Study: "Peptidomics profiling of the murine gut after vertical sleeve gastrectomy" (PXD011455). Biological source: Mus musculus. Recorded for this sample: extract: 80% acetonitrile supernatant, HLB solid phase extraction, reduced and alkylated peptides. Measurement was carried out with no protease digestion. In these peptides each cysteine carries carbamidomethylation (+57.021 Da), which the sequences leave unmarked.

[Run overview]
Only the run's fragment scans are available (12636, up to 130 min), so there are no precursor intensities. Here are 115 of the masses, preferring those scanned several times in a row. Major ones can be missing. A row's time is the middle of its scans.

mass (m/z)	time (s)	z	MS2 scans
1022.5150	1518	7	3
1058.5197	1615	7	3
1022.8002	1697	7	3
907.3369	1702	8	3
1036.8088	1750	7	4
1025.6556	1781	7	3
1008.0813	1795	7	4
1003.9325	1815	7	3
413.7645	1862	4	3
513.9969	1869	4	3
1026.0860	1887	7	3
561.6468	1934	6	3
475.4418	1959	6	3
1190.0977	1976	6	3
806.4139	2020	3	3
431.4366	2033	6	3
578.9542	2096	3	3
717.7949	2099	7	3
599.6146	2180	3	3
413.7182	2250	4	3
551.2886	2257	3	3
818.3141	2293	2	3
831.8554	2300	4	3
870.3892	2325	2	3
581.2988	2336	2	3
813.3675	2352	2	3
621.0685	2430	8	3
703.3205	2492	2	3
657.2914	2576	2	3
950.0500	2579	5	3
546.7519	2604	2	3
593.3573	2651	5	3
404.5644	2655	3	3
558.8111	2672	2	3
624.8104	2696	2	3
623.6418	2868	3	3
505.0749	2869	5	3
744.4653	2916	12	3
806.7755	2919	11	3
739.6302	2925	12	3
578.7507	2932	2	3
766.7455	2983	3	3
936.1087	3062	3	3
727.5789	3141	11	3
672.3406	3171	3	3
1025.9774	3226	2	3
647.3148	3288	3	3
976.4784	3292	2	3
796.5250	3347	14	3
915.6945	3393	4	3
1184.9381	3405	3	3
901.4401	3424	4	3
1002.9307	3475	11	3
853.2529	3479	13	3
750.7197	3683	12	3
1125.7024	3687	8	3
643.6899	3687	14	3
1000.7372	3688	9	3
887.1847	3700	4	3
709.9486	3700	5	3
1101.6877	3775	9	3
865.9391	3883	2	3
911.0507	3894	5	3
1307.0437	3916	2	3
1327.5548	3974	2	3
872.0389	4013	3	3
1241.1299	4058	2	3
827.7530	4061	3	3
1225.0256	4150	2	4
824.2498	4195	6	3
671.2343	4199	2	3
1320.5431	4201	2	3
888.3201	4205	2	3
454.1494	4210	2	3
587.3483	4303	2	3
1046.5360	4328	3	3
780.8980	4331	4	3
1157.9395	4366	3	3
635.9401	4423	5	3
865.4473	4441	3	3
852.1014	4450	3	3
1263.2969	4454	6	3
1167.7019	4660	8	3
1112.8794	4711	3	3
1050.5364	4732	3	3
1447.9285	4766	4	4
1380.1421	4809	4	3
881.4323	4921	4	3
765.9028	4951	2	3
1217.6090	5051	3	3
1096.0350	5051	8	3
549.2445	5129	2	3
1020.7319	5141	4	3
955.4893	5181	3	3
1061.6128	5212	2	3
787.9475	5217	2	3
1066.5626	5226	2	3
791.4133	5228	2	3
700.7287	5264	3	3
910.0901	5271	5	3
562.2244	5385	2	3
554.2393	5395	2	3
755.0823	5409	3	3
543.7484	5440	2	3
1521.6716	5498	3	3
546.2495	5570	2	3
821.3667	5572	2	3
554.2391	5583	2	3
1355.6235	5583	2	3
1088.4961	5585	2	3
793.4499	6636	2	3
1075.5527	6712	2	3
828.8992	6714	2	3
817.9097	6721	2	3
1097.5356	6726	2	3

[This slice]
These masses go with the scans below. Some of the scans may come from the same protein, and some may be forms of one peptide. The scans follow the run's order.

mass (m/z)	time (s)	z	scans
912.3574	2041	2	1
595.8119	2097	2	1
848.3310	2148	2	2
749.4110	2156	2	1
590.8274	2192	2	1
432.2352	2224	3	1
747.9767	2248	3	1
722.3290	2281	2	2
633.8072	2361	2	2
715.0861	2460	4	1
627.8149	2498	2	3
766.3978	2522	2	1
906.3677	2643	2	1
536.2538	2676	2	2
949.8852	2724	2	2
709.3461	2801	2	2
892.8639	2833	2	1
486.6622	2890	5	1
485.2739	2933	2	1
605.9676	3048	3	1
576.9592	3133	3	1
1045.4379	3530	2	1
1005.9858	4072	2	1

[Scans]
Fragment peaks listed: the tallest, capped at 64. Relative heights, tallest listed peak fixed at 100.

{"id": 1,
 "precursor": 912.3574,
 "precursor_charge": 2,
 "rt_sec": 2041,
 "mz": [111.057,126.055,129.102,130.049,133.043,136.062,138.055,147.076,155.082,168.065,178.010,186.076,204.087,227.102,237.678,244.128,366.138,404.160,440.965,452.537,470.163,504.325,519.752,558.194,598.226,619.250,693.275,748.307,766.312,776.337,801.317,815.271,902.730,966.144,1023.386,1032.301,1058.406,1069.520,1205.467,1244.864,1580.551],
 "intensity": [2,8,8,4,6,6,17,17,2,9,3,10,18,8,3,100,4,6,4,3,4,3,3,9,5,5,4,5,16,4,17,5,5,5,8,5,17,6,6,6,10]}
Assignments:
130.05	y(1)-NH3
133.04	C(cam) immonium
147.08	y(1)
227.10	y(2)-NH3
244.13	y(2)
404.16	y(3)
558.19	internal-PDQGC
598.23	internal-PCPDQ
619.25	b(5)
748.31	b(6)-H2O
766.31	b(6)
801.32	y(7)
1023.39	b(8)
1058.41	y(9)
1205.47	y(10)
Plausible peptides:
  ESNKCFPCPDQGCPQ	90%
From: Inactive pancreatic lipase-related protein 1 (Pnliprp1, Q5BKQ4)

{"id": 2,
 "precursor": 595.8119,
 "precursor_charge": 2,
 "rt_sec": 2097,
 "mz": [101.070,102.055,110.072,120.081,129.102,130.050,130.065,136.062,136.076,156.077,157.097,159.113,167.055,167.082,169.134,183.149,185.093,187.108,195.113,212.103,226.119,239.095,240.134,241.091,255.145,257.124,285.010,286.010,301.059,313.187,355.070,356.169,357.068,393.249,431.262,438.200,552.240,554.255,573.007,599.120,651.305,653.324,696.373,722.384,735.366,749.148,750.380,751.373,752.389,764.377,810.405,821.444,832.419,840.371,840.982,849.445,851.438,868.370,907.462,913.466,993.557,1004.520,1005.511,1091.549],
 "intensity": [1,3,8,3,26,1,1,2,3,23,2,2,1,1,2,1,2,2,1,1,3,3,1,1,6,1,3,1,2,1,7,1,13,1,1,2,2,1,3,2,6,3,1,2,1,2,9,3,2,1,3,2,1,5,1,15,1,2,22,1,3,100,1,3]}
Assignments:
102.06	E immonium
110.07	H immonium
156.08	y(1)
157.10	internal-SP-CO
159.11	a(2)
167.08	internal-SP-H2O
185.09	internal-SP
187.11	b(2)
195.11	internal-PP
212.10	internal-PN
255.15	y(2)
313.19	internal-NVV
438.20	internal-PPNE
552.24	internal-PPNEN
554.26	internal-PNENV
651.31	internal-PPNENV
653.32	internal-PNENVV
696.37	y(6)
810.41	y(7)
907.46	y(8)
1004.52	y(9)
1091.55	y(10)
Plausible peptides:
  VSPPNENVVVH	99%
From: Pancreatic alpha-amylase 2a5 (Amy2a5, P00688)

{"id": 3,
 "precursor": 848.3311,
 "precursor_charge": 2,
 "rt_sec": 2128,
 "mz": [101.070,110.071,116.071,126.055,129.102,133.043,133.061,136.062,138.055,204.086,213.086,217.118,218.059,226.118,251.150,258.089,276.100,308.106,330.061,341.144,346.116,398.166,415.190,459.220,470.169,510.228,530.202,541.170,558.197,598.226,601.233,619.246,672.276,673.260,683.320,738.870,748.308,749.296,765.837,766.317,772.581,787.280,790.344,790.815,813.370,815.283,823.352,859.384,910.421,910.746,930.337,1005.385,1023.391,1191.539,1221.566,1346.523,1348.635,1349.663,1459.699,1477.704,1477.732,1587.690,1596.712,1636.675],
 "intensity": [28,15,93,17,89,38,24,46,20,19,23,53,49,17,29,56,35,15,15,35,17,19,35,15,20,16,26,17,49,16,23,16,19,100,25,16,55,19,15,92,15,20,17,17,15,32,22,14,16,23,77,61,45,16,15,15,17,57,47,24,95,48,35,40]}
Relative to scan 1, this peptide measures about 128.05 Da lighter. The peaks in common include that scan's b(5), b(6) and b(8). Shifted by that mass: scan 1's y(2) to 116.07 (y(1) here), y(3) to 276.10 (y(2) here), y(7) to 673.26 (y(6) here), y(9) to 930.34 (y(8) here).
Assignments:
101.07	Q immonium
116.07	y(1)
133.04	C(cam) immonium
258.09	y(2)-H2O
276.10	y(2)
341.14	internal-PDQ
346.12	internal-QGC
398.17	internal-PDQG
459.22	b(4)
470.17	internal-PCPD
558.20	y(5)-H2O
598.23	internal-PCPDQ
601.23	b(5)-H2O
619.25	b(5)
673.26	y(6)
748.31	b(6)-H2O
749.30	b(6)-NH3
766.32	b(6)
815.28	y(7)-H2O
930.34	y(8)
1005.39	b(8)-H2O
1023.39	b(8)
1346.52	b(11)-NH3
Plausible peptides:
  ESNKCFPCPDQGCP	90%
From: Inactive pancreatic lipase-related protein 1 (Pnliprp1, Q5BKQ4)

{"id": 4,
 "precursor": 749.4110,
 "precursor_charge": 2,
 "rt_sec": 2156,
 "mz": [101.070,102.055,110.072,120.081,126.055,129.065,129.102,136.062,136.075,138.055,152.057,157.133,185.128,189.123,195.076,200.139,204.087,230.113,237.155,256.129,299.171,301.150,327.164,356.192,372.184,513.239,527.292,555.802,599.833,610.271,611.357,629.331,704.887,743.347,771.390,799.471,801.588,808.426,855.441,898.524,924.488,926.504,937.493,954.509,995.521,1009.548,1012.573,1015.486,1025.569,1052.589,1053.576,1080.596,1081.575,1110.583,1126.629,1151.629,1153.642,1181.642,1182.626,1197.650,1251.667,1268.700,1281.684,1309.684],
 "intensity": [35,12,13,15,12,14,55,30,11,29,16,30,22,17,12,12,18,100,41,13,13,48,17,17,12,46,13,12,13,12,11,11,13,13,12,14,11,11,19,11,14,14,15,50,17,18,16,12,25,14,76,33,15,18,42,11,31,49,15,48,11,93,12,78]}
Assignments:
101.07	Q immonium
129.07	internal-GA
189.12	y(2)
230.11	b(2)
299.17	y(3)-H2O
301.15	b(3)
356.19	internal-VGAQ
372.18	b(4)
527.29	b(10) 2+
555.80	b(11) 2+
704.89	b(14) 2+
799.47	y(8)
855.44	b(8)
937.49	b(9)-NH3
954.51	b(9)
1012.57	y(10)
1053.58	b(10)
1110.58	b(11)
1126.63	y(11)
1153.64	a(12)
1181.64	b(12)
1197.65	y(12)
1251.67	y(13)-NH3
1268.70	y(13)
1309.68	b(13)
Plausible peptides:
  TQAANNVRVVGAQVA	99%
From: Inactive pancreatic lipase-related protein 1 (Pnliprp1, Q5BKQ4)

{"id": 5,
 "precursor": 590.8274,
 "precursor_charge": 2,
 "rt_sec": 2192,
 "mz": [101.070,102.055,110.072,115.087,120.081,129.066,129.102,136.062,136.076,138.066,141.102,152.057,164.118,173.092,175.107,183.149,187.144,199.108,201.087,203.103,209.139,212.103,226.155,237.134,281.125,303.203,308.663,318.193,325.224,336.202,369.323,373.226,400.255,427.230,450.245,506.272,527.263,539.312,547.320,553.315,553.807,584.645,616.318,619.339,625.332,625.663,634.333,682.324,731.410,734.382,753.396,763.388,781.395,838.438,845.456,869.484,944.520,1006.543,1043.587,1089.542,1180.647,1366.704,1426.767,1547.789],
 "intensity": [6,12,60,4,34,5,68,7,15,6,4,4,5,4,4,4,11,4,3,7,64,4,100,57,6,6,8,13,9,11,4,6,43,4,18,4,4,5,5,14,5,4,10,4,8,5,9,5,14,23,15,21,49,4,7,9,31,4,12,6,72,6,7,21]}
Assignments:
110.07	H immonium
120.08	F immonium
175.11	y(2)
209.14	a(2)
212.10	internal-NP
226.16	internal-PK
237.13	b(2)
303.20	y(3)
308.66	b(6)-H2O 2+
318.19	b(3)-H2O
325.22	internal-PKV
336.20	b(3)
400.26	y(4)
450.25	b(4)
547.32	y(5)
553.32	b(10) 2+
616.32	b(6)-H2O
634.33	b(6)
731.41	y(7)
763.39	b(7)-H2O
781.40	b(7)
845.46	y(8)
944.52	y(9)
1006.54	b(9)
1043.59	y(10)
1180.65	precursor
Plausible peptides:
  HVVNPSFPKVG	99%
From: Inactive pancreatic lipase-related protein 1 (Pnliprp1, Q5BKQ4)

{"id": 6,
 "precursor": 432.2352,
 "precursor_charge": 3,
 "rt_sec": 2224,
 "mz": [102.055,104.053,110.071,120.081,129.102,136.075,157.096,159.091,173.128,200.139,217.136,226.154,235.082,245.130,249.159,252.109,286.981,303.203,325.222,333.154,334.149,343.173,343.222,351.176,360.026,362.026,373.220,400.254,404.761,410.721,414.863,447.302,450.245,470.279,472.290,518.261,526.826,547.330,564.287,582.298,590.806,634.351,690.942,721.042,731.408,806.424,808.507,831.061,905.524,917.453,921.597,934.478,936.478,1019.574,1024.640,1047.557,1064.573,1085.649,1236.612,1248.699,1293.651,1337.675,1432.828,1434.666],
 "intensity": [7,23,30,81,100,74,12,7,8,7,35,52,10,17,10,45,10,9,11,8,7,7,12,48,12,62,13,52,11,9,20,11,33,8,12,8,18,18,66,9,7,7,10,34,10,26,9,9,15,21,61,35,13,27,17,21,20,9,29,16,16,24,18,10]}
Relative to scan 5, this peptide measures about 114.04 Da heavier. Recurring here: scan 5's y(3), y(4) and y(7). Shifted by that mass: scan 5's b(2) to 351.18 (b(3) here), b(3) to 450.25 (b(4) here), b(4) to 564.29 (b(5) here).
Assignments:
110.07	H immonium
120.08	F immonium
157.10	y(2)-H2O
235.08	b(2)-NH3
252.11	b(2)
303.20	y(3)
325.22	internal-PKV
334.15	b(3)-NH3
351.18	b(3)
373.22	internal-FPK
400.25	y(4)
450.25	b(4)
472.29	internal-FPKV
564.29	b(5)
634.35	y(6)
731.41	y(7)
Plausible peptides:
  NHVVNPSFPKVG	99%
From: Inactive pancreatic lipase-related protein 1 (Pnliprp1, Q5BKQ4)

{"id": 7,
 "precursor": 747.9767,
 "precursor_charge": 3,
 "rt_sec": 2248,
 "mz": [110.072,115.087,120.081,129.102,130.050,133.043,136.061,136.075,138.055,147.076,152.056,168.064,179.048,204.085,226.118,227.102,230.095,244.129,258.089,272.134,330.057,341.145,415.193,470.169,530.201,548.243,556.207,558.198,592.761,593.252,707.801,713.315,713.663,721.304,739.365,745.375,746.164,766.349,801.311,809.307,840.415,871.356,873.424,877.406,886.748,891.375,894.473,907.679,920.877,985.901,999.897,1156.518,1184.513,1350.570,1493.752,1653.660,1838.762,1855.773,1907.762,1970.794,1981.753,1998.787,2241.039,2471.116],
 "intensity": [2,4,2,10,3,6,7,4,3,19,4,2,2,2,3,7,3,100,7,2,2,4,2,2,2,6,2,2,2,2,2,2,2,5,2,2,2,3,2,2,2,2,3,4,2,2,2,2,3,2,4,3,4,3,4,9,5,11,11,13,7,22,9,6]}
Compared with scan 1, this peptide measures about 418.21 Da heavier. Shared peaks include scan 1's y(1), y(2) and y(7). Shifted by that mass: that scan's b(6) to 1184.51 (b(9) here).
Assignments:
120.08	F immonium
130.05	y(1)-NH3
133.04	C(cam) immonium
147.08	y(1)
226.12	y(2)-H2O
227.10	y(2)-NH3
230.10	internal-PC-CO
244.13	y(2)
258.09	internal-PC
272.13	b(2)
341.15	internal-PDQ
470.17	internal-PCPD
548.24	b(4)
558.20	internal-PDQGC
592.76	b(9) 2+
721.30	b(11) 2+
801.31	y(7)
877.41	b(7)
891.38	b(14) 2+
985.90	y(16) 2+
999.90	b(16) 2+
1156.52	a(9)
1184.51	b(9)
1653.66	b(13)
1838.76	b(15)
1970.79	y(16)
1981.75	b(16)-NH3
1998.79	b(16)
Plausible peptides:
  RDFESNKCFPCPDQGCPQ	99%
From: Inactive pancreatic lipase-related protein 1 (Pnliprp1, Q5BKQ4)

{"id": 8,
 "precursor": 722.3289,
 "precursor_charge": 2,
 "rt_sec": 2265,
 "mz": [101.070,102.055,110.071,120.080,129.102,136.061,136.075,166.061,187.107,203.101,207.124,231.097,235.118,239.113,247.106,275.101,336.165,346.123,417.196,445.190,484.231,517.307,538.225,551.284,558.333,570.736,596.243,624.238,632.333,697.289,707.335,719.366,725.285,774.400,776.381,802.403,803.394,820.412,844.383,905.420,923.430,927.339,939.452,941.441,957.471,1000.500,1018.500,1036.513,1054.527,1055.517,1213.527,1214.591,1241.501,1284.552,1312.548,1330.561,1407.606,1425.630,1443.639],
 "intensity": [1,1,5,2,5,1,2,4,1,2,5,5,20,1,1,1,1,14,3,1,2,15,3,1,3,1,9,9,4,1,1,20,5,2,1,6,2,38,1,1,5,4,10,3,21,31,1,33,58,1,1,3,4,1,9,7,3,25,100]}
Assignments:
101.07	Q immonium
110.07	H immonium
136.08	Y immonium
207.12	internal-PH-CO
235.12	internal-PH
239.11	internal-HT
247.11	a(2)
275.10	b(2)
336.17	internal-PHT
517.31	y(5)
538.23	internal-PHTSD
570.74	b(10) 2+
596.24	a(5)
624.24	b(5)
632.33	y(6)
697.29	a(6)
719.37	y(7)
725.29	b(6)
802.40	y(8)-H2O
820.41	y(8)
927.34	b(8)
939.45	y(9)-H2O
957.47	y(9)
1036.51	y(10)-H2O
1054.53	y(10)
1241.50	b(11)
1284.55	a(12)
1312.55	b(12)
1443.64	precursor
Plausible peptides:
  [Gln->pyro-Glu]-QYDPHTSDGRTAI	99%
From: Pancreatic alpha-amylase 2a5 (Amy2a5, P00688)
Probably co-isolated: TEDVPETDARVVGG (2+), giving b(2) 231.10, b(3) 346.12, b(4) 445.19, y(6) 558.33, y(10) 1000.50, y(12) 1214.59

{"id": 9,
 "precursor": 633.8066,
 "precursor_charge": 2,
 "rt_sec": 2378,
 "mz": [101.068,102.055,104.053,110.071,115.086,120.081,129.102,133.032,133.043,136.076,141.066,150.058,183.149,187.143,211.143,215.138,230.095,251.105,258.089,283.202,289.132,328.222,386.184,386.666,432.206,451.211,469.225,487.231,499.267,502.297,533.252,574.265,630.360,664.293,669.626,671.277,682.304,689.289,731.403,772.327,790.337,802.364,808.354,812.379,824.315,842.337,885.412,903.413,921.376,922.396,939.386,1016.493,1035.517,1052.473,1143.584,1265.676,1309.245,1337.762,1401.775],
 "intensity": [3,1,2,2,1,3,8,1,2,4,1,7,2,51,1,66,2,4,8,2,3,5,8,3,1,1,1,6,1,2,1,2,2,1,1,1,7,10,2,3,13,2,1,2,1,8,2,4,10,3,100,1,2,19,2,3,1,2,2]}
Assignments:
104.05	M immonium
133.04	C(cam) immonium
150.06	y(1)
183.15	internal-LP-CO
187.14	a(2)
211.14	internal-LP
215.14	b(2)
230.10	internal-PC-CO
251.11	y(2)
258.09	internal-PC
289.13	internal-CK
328.22	b(3)
386.18	internal-PCK
432.21	internal-KTSD
487.23	internal-PCKT
499.27	internal-LPCK
574.27	internal-PCKTS
664.29	y(6)-H2O
682.30	y(6)
689.29	internal-PCKTSD
842.34	y(7)
921.38	y(8)-H2O
939.39	y(8)
1052.47	y(9)
Plausible peptides:
  TLLPCKTSDTM	98%
From: Inactive pancreatic lipase-related protein 1 (Pnliprp1, Q5BKQ4)

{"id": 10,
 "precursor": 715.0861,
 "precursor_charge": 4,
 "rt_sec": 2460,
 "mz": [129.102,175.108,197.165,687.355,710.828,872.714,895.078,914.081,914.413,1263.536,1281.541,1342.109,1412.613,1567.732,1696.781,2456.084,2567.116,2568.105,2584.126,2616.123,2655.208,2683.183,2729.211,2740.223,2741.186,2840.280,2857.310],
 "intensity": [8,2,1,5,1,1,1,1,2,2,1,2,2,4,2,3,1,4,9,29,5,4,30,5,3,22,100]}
Assignments:
175.11	y(2)
710.83	precursor-NH3 4+
872.71	y(22) 3+
895.08	b(22) 3+
914.08	b(23) 3+
914.41	b(23) 3+ 13C
1342.11	b(22) 2+
1567.73	y(13)
1696.78	y(14)
2456.08	y(21)
2567.12	b(21)-NH3
2584.13	b(21)
2616.12	y(22)
2655.21	a(22)
2683.18	b(22)
2729.21	y(23)
2740.22	b(23)
2857.31	precursor
Plausible peptides:
  KICTRSGNEDEFRDMVTRCNNVGV	90%
From: Pancreatic alpha-amylase 2a5 (Amy2a5, P00688)

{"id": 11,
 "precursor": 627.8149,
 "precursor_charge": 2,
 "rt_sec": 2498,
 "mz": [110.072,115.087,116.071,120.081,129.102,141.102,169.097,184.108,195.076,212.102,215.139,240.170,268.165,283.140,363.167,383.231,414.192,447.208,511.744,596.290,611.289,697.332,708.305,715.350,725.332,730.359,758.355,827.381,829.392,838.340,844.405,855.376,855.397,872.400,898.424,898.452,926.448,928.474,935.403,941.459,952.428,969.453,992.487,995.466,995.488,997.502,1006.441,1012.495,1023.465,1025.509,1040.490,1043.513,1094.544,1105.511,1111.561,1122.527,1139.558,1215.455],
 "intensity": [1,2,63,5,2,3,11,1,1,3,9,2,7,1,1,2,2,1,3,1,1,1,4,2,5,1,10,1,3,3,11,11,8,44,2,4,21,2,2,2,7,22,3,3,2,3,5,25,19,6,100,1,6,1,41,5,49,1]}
Assignments:
116.07	y(1)
120.08	F immonium
141.10	internal-PA-CO
169.10	internal-PA
184.11	a(2)
195.08	b(2)-NH3
212.10	b(2)
215.14	y(2)
268.17	y(3)-H2O
363.17	b(6) 2+
383.23	y(4)
511.74	b(9)-H2O 2+
596.29	b(5)
611.29	internal-PNNRE
697.33	a(6)
708.31	b(6)-NH3
725.33	b(6)
758.36	internal-PNNREF
844.41	a(7)
855.38	b(7)-NH3
872.40	b(7)
941.46	a(8)
952.43	b(8)-NH3
969.45	b(8)
1012.50	a(9)
1023.47	b(9)-NH3
1025.51	y(9)-H2O
1040.49	b(9)
1111.56	a(10)
1122.53	b(10)-NH3
1139.56	b(10)
Plausible peptides:
  NPNNREFPAVP	99%
From: Pancreatic alpha-amylase 2a5 (Amy2a5, P00688)

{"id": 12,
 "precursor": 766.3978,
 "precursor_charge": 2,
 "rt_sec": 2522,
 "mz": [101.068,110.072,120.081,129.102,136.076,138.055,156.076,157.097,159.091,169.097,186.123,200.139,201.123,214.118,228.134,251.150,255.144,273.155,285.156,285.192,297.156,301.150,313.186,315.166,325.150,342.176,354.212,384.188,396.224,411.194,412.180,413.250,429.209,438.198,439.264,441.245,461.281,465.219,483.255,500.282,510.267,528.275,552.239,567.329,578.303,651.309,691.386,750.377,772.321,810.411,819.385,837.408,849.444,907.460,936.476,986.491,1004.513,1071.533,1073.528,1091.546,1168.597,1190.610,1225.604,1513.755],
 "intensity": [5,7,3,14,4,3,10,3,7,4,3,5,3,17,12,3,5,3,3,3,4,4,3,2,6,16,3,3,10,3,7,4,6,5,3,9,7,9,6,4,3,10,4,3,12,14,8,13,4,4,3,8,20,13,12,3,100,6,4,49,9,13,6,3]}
Against scan 2, the neutral mass is about 341.17 Da heavier. Shared peaks include scan 2's y(1), y(2), y(7), y(8), y(9) and y(10). Shifted by that mass: that scan's b(2) to 528.28 (b(6) here).
Assignments:
110.07	H immonium
129.10	internal-GV-CO
156.08	y(1)
157.10	internal-GV
186.12	a(3)
200.14	internal-VQ-CO
214.12	b(3)
228.13	internal-VQ
255.14	y(2)
285.16	internal-GVQ
297.16	internal-QVS-H2O
313.19	internal-NVV
315.17	internal-QVS
325.15	b(4)-NH3
342.18	b(4)
354.21	y(3)
413.25	a(5)
438.20	internal-PPNE
441.25	b(5)
500.28	a(6)
510.27	b(6)-H2O
528.28	b(6)
552.24	internal-PPNEN
567.33	y(5)
651.31	internal-PPNENV
810.41	y(7)
907.46	y(8)
1004.51	y(9)
1073.53	y(10)-H2O
1091.55	y(10)
1190.61	y(11)
Plausible peptides:
  GGVQVSPPNENVVVH	99%
From: Pancreatic alpha-amylase 2a5 (Amy2a5, P00688)

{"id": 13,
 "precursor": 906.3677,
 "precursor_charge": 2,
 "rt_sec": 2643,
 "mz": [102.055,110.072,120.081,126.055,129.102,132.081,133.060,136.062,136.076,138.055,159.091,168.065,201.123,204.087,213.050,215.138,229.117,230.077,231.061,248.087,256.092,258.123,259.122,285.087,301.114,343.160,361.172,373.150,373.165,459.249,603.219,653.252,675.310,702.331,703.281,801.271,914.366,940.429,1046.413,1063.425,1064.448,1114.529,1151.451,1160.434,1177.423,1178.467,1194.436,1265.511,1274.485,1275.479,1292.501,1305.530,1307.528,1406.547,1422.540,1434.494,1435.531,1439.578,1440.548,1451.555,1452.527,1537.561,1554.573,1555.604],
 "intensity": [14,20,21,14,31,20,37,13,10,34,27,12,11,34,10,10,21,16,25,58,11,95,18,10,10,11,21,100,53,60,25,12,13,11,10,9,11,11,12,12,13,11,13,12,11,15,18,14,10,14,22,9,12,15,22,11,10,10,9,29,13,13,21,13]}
Assignments:
102.06	E immonium
120.08	F immonium
133.06	y(1)
159.09	W immonium
201.12	internal-ID-CO
229.12	internal-ID
230.08	y(2)-H2O
231.06	y(2)-NH3
248.09	y(2)
258.12	b(2)
301.11	internal-NGE
343.16	y(3)-H2O
361.17	y(3)
373.15	b(3)
653.25	b(11)-NH3 2+
1046.41	y(9)-NH3
1151.45	b(9)
1178.47	y(10)
1265.51	b(10)
1274.49	y(11)-H2O
1275.48	y(11)-NH3
1292.50	y(11)
1422.54	y(12)-NH3
1439.58	y(12)
1451.56	b(12)
1537.56	y(13)-NH3
Plausible peptides:
  AWDFNDNKCNGEIDN	99%
From: Pancreatic alpha-amylase 2a5 (Amy2a5, P00688)

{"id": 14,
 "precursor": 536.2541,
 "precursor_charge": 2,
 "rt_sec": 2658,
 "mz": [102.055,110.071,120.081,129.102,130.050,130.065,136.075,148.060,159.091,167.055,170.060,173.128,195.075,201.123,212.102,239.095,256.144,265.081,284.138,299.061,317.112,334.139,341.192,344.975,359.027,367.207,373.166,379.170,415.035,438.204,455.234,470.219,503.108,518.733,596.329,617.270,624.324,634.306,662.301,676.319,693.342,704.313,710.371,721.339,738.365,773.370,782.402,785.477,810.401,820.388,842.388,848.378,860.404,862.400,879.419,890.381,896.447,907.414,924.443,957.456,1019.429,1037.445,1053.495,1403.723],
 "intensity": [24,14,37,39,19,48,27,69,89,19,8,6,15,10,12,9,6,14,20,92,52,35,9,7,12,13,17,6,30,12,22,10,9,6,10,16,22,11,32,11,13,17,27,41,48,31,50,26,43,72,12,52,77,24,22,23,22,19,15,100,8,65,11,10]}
Assignments:
102.06	E immonium
130.05	y(1)-H2O
148.06	y(1)
159.09	W immonium
195.08	b(2)-NH3
212.10	b(2)
334.14	y(2)
341.19	internal-PSR
438.20	b(4)-NH3
455.23	b(4)
470.22	internal-PWW
617.27	y(4)
624.32	internal-PSRPW
710.37	a(6)
721.34	b(6)-NH3
738.37	b(6)
773.37	y(5)
810.40	internal-PSRPWW
842.39	y(6)-H2O
860.40	y(6)
896.45	a(7)
907.41	b(7)-NH3
924.44	b(7)
957.46	y(7)
Plausible peptides:
  NPSRPWWE	99%
From: Pancreatic alpha-amylase 2a5 (Amy2a5, P00688)

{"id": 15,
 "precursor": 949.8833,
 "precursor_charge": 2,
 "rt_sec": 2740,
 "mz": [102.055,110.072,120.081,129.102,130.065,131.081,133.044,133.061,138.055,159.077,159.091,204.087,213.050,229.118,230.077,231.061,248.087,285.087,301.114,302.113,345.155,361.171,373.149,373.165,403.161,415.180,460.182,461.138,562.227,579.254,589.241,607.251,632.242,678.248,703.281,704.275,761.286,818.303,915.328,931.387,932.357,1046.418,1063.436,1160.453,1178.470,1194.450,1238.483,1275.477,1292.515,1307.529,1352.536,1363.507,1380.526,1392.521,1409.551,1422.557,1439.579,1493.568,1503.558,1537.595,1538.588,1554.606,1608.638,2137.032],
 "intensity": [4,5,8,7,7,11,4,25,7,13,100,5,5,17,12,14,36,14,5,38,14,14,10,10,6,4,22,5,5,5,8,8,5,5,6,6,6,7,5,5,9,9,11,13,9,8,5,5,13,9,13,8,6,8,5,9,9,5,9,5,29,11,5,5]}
Against scan 13, this peptide measures about 87.03 Da heavier. Shared peaks include that scan's y(1), y(2), y(3), y(10), y(11) and y(12). Moved by the same mass: scan 13's b(2) to 345.16 (b(3) here), b(3) to 460.18 (b(4) here), b(9) to 1238.48 (b(10) here), b(10) to 1352.54 (b(11) here), b(12) to 1538.59 (b(13) here).
Assignments:
102.06	E immonium
120.08	F immonium
131.08	a(2)
133.04	C(cam) immonium
133.06	y(1)
159.08	b(2)
159.09	W immonium
229.12	internal-ID
230.08	y(2)-H2O
231.06	y(2)-NH3
248.09	y(2)
301.11	internal-NGE
302.11	internal-WD
345.16	b(3)
361.17	y(3)
373.15	internal-AWD
415.18	internal-GEID
460.18	b(4)
579.25	a(5)
589.24	b(5)-H2O
607.25	b(5)
703.28	b(6)-H2O
761.29	b(13)-NH3 2+
818.30	b(7)-H2O
931.39	y(8)-H2O
932.36	b(8)-H2O
1046.42	y(9)-NH3
1063.44	y(9)
1160.45	y(10)-H2O
1178.47	y(10)
1238.48	b(10)
1275.48	y(11)-NH3
1292.52	y(11)
1352.54	b(11)
1392.52	b(12)-NH3
1409.55	b(12)
1422.56	y(12)-NH3
1439.58	y(12)
1537.60	y(13)-NH3
1538.59	b(13)
1554.61	y(13)
Plausible peptides:
  SAWDFNDNKCNGEIDN	99%
From: Pancreatic alpha-amylase 2a5 (Amy2a5, P00688)

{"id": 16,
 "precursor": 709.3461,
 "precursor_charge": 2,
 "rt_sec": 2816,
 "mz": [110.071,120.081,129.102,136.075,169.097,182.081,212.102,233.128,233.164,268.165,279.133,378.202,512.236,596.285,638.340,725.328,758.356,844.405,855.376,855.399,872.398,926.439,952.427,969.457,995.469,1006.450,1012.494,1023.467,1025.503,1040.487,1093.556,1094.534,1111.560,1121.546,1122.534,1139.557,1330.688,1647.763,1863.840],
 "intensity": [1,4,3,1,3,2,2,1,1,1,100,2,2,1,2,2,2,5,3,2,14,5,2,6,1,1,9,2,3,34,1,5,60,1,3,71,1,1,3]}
Compared with scan 11, the neutral mass is about 163.06 Da heavier. The peaks in common include that scan's b(2), b(5), b(6), b(7), b(8), b(9) and b(10). Moved by the same mass: scan 11's y(1) to 279.13 (y(2) here), y(2) to 378.20 (y(3) here).
Assignments:
120.08	F immonium
136.08	Y immonium
169.10	internal-PA
182.08	y(1)
212.10	b(2)
268.17	internal-PAV
279.13	y(2)
378.20	y(3)
512.24	b(9)-NH3 2+
596.29	b(5)
725.33	b(6)
758.36	internal-PNNREF
844.41	a(7)
855.38	b(7)-NH3
872.40	b(7)
952.43	b(8)-NH3
969.46	b(8)
1012.49	a(9)
1023.47	b(9)-NH3
1040.49	b(9)
1111.56	a(10)
1121.55	b(10)-H2O
1122.53	b(10)-NH3
1139.56	b(10)
Plausible peptides:
  NPNNREFPAVPY	99%
From: Pancreatic alpha-amylase 2a5 (Amy2a5, P00688)

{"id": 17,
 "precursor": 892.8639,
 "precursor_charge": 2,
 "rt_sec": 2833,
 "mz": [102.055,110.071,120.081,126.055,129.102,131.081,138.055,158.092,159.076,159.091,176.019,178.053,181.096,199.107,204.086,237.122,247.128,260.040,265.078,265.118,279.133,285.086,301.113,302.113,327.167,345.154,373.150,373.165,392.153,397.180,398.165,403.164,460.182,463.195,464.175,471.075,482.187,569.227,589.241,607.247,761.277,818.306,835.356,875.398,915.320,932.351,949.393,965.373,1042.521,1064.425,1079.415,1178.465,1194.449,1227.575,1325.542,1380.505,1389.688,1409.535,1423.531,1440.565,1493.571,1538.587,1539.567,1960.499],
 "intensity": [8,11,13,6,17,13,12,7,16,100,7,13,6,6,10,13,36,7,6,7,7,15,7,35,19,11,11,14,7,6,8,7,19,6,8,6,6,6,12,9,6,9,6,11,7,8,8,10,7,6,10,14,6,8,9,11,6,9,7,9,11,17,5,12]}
Against scan 15, the neutral mass is about 114.04 Da lighter. The peaks in common include that scan's b(2), b(3), b(4), b(5), b(12) and b(13). Shifted by that mass: scan 15's y(3) to 247.13 (y(2) here), y(9) to 949.39 (y(8) here), y(10) to 1064.43 (y(9) here), y(11) to 1178.47 (y(10) here), y(12) to 1325.54 (y(11) here).
Assignments:
102.06	E immonium
120.08	F immonium
131.08	a(2)
159.08	b(2)
159.09	W immonium
247.13	y(2)
301.11	internal-NGE
302.11	internal-WD
345.15	b(3)
373.15	internal-AWD
460.18	b(4)
589.24	b(5)-H2O
607.25	b(5)
761.28	b(13)-NH3 2+
818.31	b(7)-H2O
835.36	y(7)
932.35	b(8)-H2O
949.39	y(8)
1064.43	y(9)
1178.47	y(10)
1325.54	y(11)
1409.54	b(12)
1423.53	y(12)-NH3
1440.57	y(12)
1538.59	b(13)
Plausible peptides:
  SAWDFNDNKCNGEID	99%
From: Pancreatic alpha-amylase 2a5 (Amy2a5, P00688)

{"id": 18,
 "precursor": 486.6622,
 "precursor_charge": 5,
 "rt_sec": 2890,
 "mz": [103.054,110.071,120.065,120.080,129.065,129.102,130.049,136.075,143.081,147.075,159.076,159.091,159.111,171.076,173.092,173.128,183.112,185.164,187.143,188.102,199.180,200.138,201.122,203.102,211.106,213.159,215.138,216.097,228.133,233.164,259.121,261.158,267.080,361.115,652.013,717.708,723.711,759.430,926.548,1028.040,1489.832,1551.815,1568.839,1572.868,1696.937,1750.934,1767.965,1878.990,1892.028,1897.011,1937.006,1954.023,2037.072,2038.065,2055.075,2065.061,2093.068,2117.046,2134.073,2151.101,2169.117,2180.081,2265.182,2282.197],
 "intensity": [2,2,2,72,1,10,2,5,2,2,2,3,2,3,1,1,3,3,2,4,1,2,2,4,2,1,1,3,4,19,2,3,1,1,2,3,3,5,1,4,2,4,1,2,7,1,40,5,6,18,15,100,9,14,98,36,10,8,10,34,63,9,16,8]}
Assignments:
120.07	y(1)
120.08	F immonium
136.08	Y immonium
159.08	internal-TG
159.09	W immonium
173.13	internal-SL-CO
183.11	internal-SL-H2O
188.10	internal-NT-CO
200.14	internal-AK
201.12	internal-SL
215.14	y(2)-H2O
216.10	internal-NT
228.13	internal-LN
233.16	a(2)
261.16	b(2)
652.01	y(16) 3+
723.71	y(18) 3+
1028.04	y(17) 2+
1551.82	y(12)-NH3
1568.84	y(12)
1696.94	y(13)
1750.93	y(14)-NH3
1767.97	y(14)
1878.99	y(15)-H2O
1897.01	y(15)
1937.01	y(16)-NH3
1954.02	y(16)
2037.07	y(17)-H2O
2038.07	y(17)-NH3
2055.08	y(17)
2093.07	b(17)-NH3
2151.10	y(18)-H2O
2169.12	y(18)
2180.08	b(18)-NH3
2265.18	y(19)-NH3
2282.20	y(19)
Plausible peptides:
  FLNTGEAKNFARWRYRVSLT	90%
From: Inactive pancreatic lipase-related protein 1 (Pnliprp1, Q5BKQ4)

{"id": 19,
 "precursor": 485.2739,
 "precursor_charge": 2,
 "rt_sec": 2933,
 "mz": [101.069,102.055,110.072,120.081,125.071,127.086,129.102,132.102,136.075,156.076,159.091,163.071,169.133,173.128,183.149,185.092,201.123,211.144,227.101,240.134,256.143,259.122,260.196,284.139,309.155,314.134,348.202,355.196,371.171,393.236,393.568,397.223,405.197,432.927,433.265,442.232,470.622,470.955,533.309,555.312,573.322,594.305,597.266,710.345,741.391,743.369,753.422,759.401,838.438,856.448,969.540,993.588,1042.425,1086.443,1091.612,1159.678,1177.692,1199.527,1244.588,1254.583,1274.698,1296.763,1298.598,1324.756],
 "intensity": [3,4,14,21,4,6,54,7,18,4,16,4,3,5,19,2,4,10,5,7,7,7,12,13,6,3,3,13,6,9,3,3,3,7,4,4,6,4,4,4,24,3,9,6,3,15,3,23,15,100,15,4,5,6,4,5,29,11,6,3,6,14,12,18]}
Assignments:
102.06	E immonium
132.10	y(1)
159.09	W immonium
183.15	a(2)
211.14	b(2)
260.20	y(2)
314.13	internal-SPE
355.20	internal-PEK
371.17	internal-PWS
397.22	b(3)
555.31	y(5)-H2O
573.32	y(5)
597.27	internal-PWSPE
710.35	b(6)
741.39	y(6)-H2O
759.40	y(6)
838.44	b(7)
856.45	y(7)
969.54	precursor
Plausible peptides:
  LPWSPEKI	85%
From: Inactive pancreatic lipase-related protein 1 (Pnliprp1, Q5BKQ4)

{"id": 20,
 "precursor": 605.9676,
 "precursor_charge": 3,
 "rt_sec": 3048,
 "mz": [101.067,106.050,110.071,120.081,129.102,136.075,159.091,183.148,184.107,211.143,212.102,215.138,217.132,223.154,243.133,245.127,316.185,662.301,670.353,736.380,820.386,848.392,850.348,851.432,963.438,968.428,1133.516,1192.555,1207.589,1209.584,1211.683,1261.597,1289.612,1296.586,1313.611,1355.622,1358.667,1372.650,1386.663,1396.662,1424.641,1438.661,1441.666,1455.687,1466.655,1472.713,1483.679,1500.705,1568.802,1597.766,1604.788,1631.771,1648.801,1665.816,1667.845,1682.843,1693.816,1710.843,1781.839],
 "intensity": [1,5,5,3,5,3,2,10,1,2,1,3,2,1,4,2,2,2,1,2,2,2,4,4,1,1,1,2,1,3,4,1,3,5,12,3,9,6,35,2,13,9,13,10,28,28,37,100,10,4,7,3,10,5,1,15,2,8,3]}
Assignments:
106.05	y(1)
136.08	Y immonium
159.09	W immonium
183.15	internal-PI-CO
184.11	a(2)
211.14	internal-PI
212.10	b(2)
316.19	y(3)
851.43	y(13) 2+
1192.56	b(9)-NH3
1209.58	b(9)
1355.62	b(10)-NH3
1372.65	b(10)
1472.71	a(11)
1483.68	b(11)-NH3
1500.71	b(11)
1597.77	b(12)
1604.79	y(12)
1682.84	a(13)
1693.82	b(13)-NH3
1710.84	b(13)
Plausible peptides:
  NPSRPWWERYQPIS	99%
From: Pancreatic alpha-amylase 2a5 (Amy2a5, P00688)

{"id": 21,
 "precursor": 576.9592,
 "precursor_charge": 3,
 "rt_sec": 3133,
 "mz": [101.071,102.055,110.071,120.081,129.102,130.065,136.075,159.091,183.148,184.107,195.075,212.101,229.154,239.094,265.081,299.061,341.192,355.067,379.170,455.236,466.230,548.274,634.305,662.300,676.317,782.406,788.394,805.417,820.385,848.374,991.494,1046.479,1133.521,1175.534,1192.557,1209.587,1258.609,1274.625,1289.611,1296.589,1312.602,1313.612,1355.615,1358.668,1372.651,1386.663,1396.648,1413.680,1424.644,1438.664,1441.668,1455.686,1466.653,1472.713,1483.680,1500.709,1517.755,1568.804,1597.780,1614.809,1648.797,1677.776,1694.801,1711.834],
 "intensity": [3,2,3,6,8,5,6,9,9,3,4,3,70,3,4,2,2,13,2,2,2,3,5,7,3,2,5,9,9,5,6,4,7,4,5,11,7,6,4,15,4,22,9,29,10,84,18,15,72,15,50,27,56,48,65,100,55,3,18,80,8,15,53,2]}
Against scan 20, the neutral mass is about 87.03 Da lighter. Recurring here: scan 20's b(2), b(9), b(10) and b(11). Shifted by that mass: scan 20's y(3) to 229.15 (y(2) here), y(12) to 1517.76 (y(11) here).
Assignments:
101.07	Q immonium
102.06	E immonium
136.08	Y immonium
159.09	W immonium
184.11	a(2)
195.08	b(2)-NH3
212.10	b(2)
229.15	y(2)
341.19	internal-PSR
455.24	b(4)
788.39	y(6)-NH3
805.42	y(6)
991.49	y(7)
1192.56	b(9)-NH3
1209.59	b(9)
1274.63	y(9)
1355.62	b(10)-NH3
1372.65	b(10)
1472.71	a(11)
1483.68	b(11)-NH3
1500.71	b(11)
1517.76	y(11)
1614.81	y(12)
Plausible peptides:
  NPSRPWWERYQPI	99%
From: Pancreatic alpha-amylase 2a5 (Amy2a5, P00688)

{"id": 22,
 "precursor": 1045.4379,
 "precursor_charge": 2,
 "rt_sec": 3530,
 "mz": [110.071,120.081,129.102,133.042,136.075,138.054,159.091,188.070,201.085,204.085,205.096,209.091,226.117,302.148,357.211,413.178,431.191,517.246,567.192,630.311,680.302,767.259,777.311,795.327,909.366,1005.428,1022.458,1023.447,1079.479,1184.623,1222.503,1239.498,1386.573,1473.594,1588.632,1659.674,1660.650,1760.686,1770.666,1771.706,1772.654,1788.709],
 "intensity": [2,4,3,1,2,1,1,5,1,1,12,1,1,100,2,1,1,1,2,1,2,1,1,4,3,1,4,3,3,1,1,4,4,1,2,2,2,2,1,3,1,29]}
Assignments:
120.08	F immonium
133.04	C(cam) immonium
136.08	Y immonium
159.09	W immonium
201.09	internal-AE
205.10	y(1)
302.15	y(2)
357.21	b(3)
413.18	y(3)-H2O
431.19	y(3)
517.25	b(4)
680.30	b(5)
777.31	b(6)-H2O
795.33	b(6)
909.37	b(7)
1005.43	b(8)-NH3
1022.46	b(8)
1079.48	b(9)
1239.50	b(10)
1386.57	b(11)
1473.59	b(12)
1588.63	b(13)
1659.67	b(14)
1771.71	b(15)-NH3
1788.71	b(15)
Plausible peptides:
  KEVCYDNLGCFSDAEPW	99%
From: Inactive pancreatic lipase-related protein 1 (Pnliprp1, Q5BKQ4)

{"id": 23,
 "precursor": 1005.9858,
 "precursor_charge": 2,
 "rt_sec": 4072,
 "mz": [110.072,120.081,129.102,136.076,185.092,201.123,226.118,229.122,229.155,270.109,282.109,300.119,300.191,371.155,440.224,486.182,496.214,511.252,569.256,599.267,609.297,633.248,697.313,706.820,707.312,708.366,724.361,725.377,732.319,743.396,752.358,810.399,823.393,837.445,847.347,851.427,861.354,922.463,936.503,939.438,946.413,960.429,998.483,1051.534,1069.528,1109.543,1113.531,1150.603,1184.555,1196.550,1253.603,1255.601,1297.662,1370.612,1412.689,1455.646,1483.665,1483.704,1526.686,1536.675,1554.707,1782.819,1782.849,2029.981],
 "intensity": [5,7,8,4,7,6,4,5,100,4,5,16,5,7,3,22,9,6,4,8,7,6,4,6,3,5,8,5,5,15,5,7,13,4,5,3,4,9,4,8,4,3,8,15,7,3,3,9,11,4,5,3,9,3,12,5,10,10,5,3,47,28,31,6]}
Assignments:
110.07	H immonium
120.08	F immonium
185.09	internal-PS
201.12	a(2)
229.12	b(2)
229.16	y(2)
282.11	internal-DPS-H2O
300.12	internal-DPS
300.19	y(3)
371.16	internal-PSDA
486.18	internal-PSDAD
599.27	b(6)
633.25	internal-PSDADF
724.36	y(7)
837.45	y(8)
861.35	b(8)
936.50	y(9)
960.43	b(9)
1051.53	y(10)
1150.60	y(11)
1297.66	y(12)
1412.69	y(13)
1782.82	b(17)
1782.85	y(17)
Plausible peptides:
  LDPSDADFVDVIHTDAAPL	99%
From: Inactive pancreatic lipase-related protein 1 (Pnliprp1, Q5BKQ4)

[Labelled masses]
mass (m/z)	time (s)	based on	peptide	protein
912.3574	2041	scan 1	ESNKCFPCPDQGCPQ	Pnliprp1
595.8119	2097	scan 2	VSPPNENVVVH	Amy2a5
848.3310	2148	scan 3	ESNKCFPCPDQGCP	Pnliprp1
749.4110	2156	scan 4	TQAANNVRVVGAQVA	Pnliprp1
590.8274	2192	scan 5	HVVNPSFPKVG	Pnliprp1
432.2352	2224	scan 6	NHVVNPSFPKVG	Pnliprp1
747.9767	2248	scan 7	RDFESNKCFPCPDQGCPQ	Pnliprp1
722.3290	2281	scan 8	[Gln->pyro-Glu]-QYDPHTSDGRTAI	Amy2a5
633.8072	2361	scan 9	TLLPCKTSDTM	Pnliprp1
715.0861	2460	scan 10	KICTRSGNEDEFRDMVTRCNNVGV	Amy2a5
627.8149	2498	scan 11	NPNNREFPAVP	Amy2a5
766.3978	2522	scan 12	GGVQVSPPNENVVVH	Amy2a5
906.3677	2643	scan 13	AWDFNDNKCNGEIDN	Amy2a5
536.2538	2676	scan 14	NPSRPWWE	Amy2a5
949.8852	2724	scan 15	SAWDFNDNKCNGEIDN	Amy2a5
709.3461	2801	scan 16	NPNNREFPAVPY	Amy2a5
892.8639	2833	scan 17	SAWDFNDNKCNGEID	Amy2a5
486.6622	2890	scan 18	FLNTGEAKNFARWRYRVSLT	Pnliprp1
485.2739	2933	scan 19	LPWSPEKI	Pnliprp1
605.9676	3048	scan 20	NPSRPWWERYQPIS	Amy2a5
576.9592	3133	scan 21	NPSRPWWERYQPI	Amy2a5
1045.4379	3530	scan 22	KEVCYDNLGCFSDAEPW	Pnliprp1
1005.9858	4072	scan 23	LDPSDADFVDVIHTDAAPL	Pnliprp1

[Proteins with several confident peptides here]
- Scans 1, 3, 4, 5, 6, 7, 9, 18, 19, 22 and 23: 11 peptides of Inactive pancreatic lipase-related protein 1 (Pnliprp1, Q5BKQ4). These scans cover residues 18-34, 45-52, 134-148, 209-227, 307-324, 344-363, 422-433 and 463-473 of its 473 residues.
- Scans 2, 8, 10, 11, 12, 13, 14, 15, 16, 17, 20 and 21: 12 peptides of Pancreatic alpha-amylase 2a5 (Amy2a5, P00688). These scans cover residues 16-28, 53-81, 83-106 and 135-162 of its 508 residues.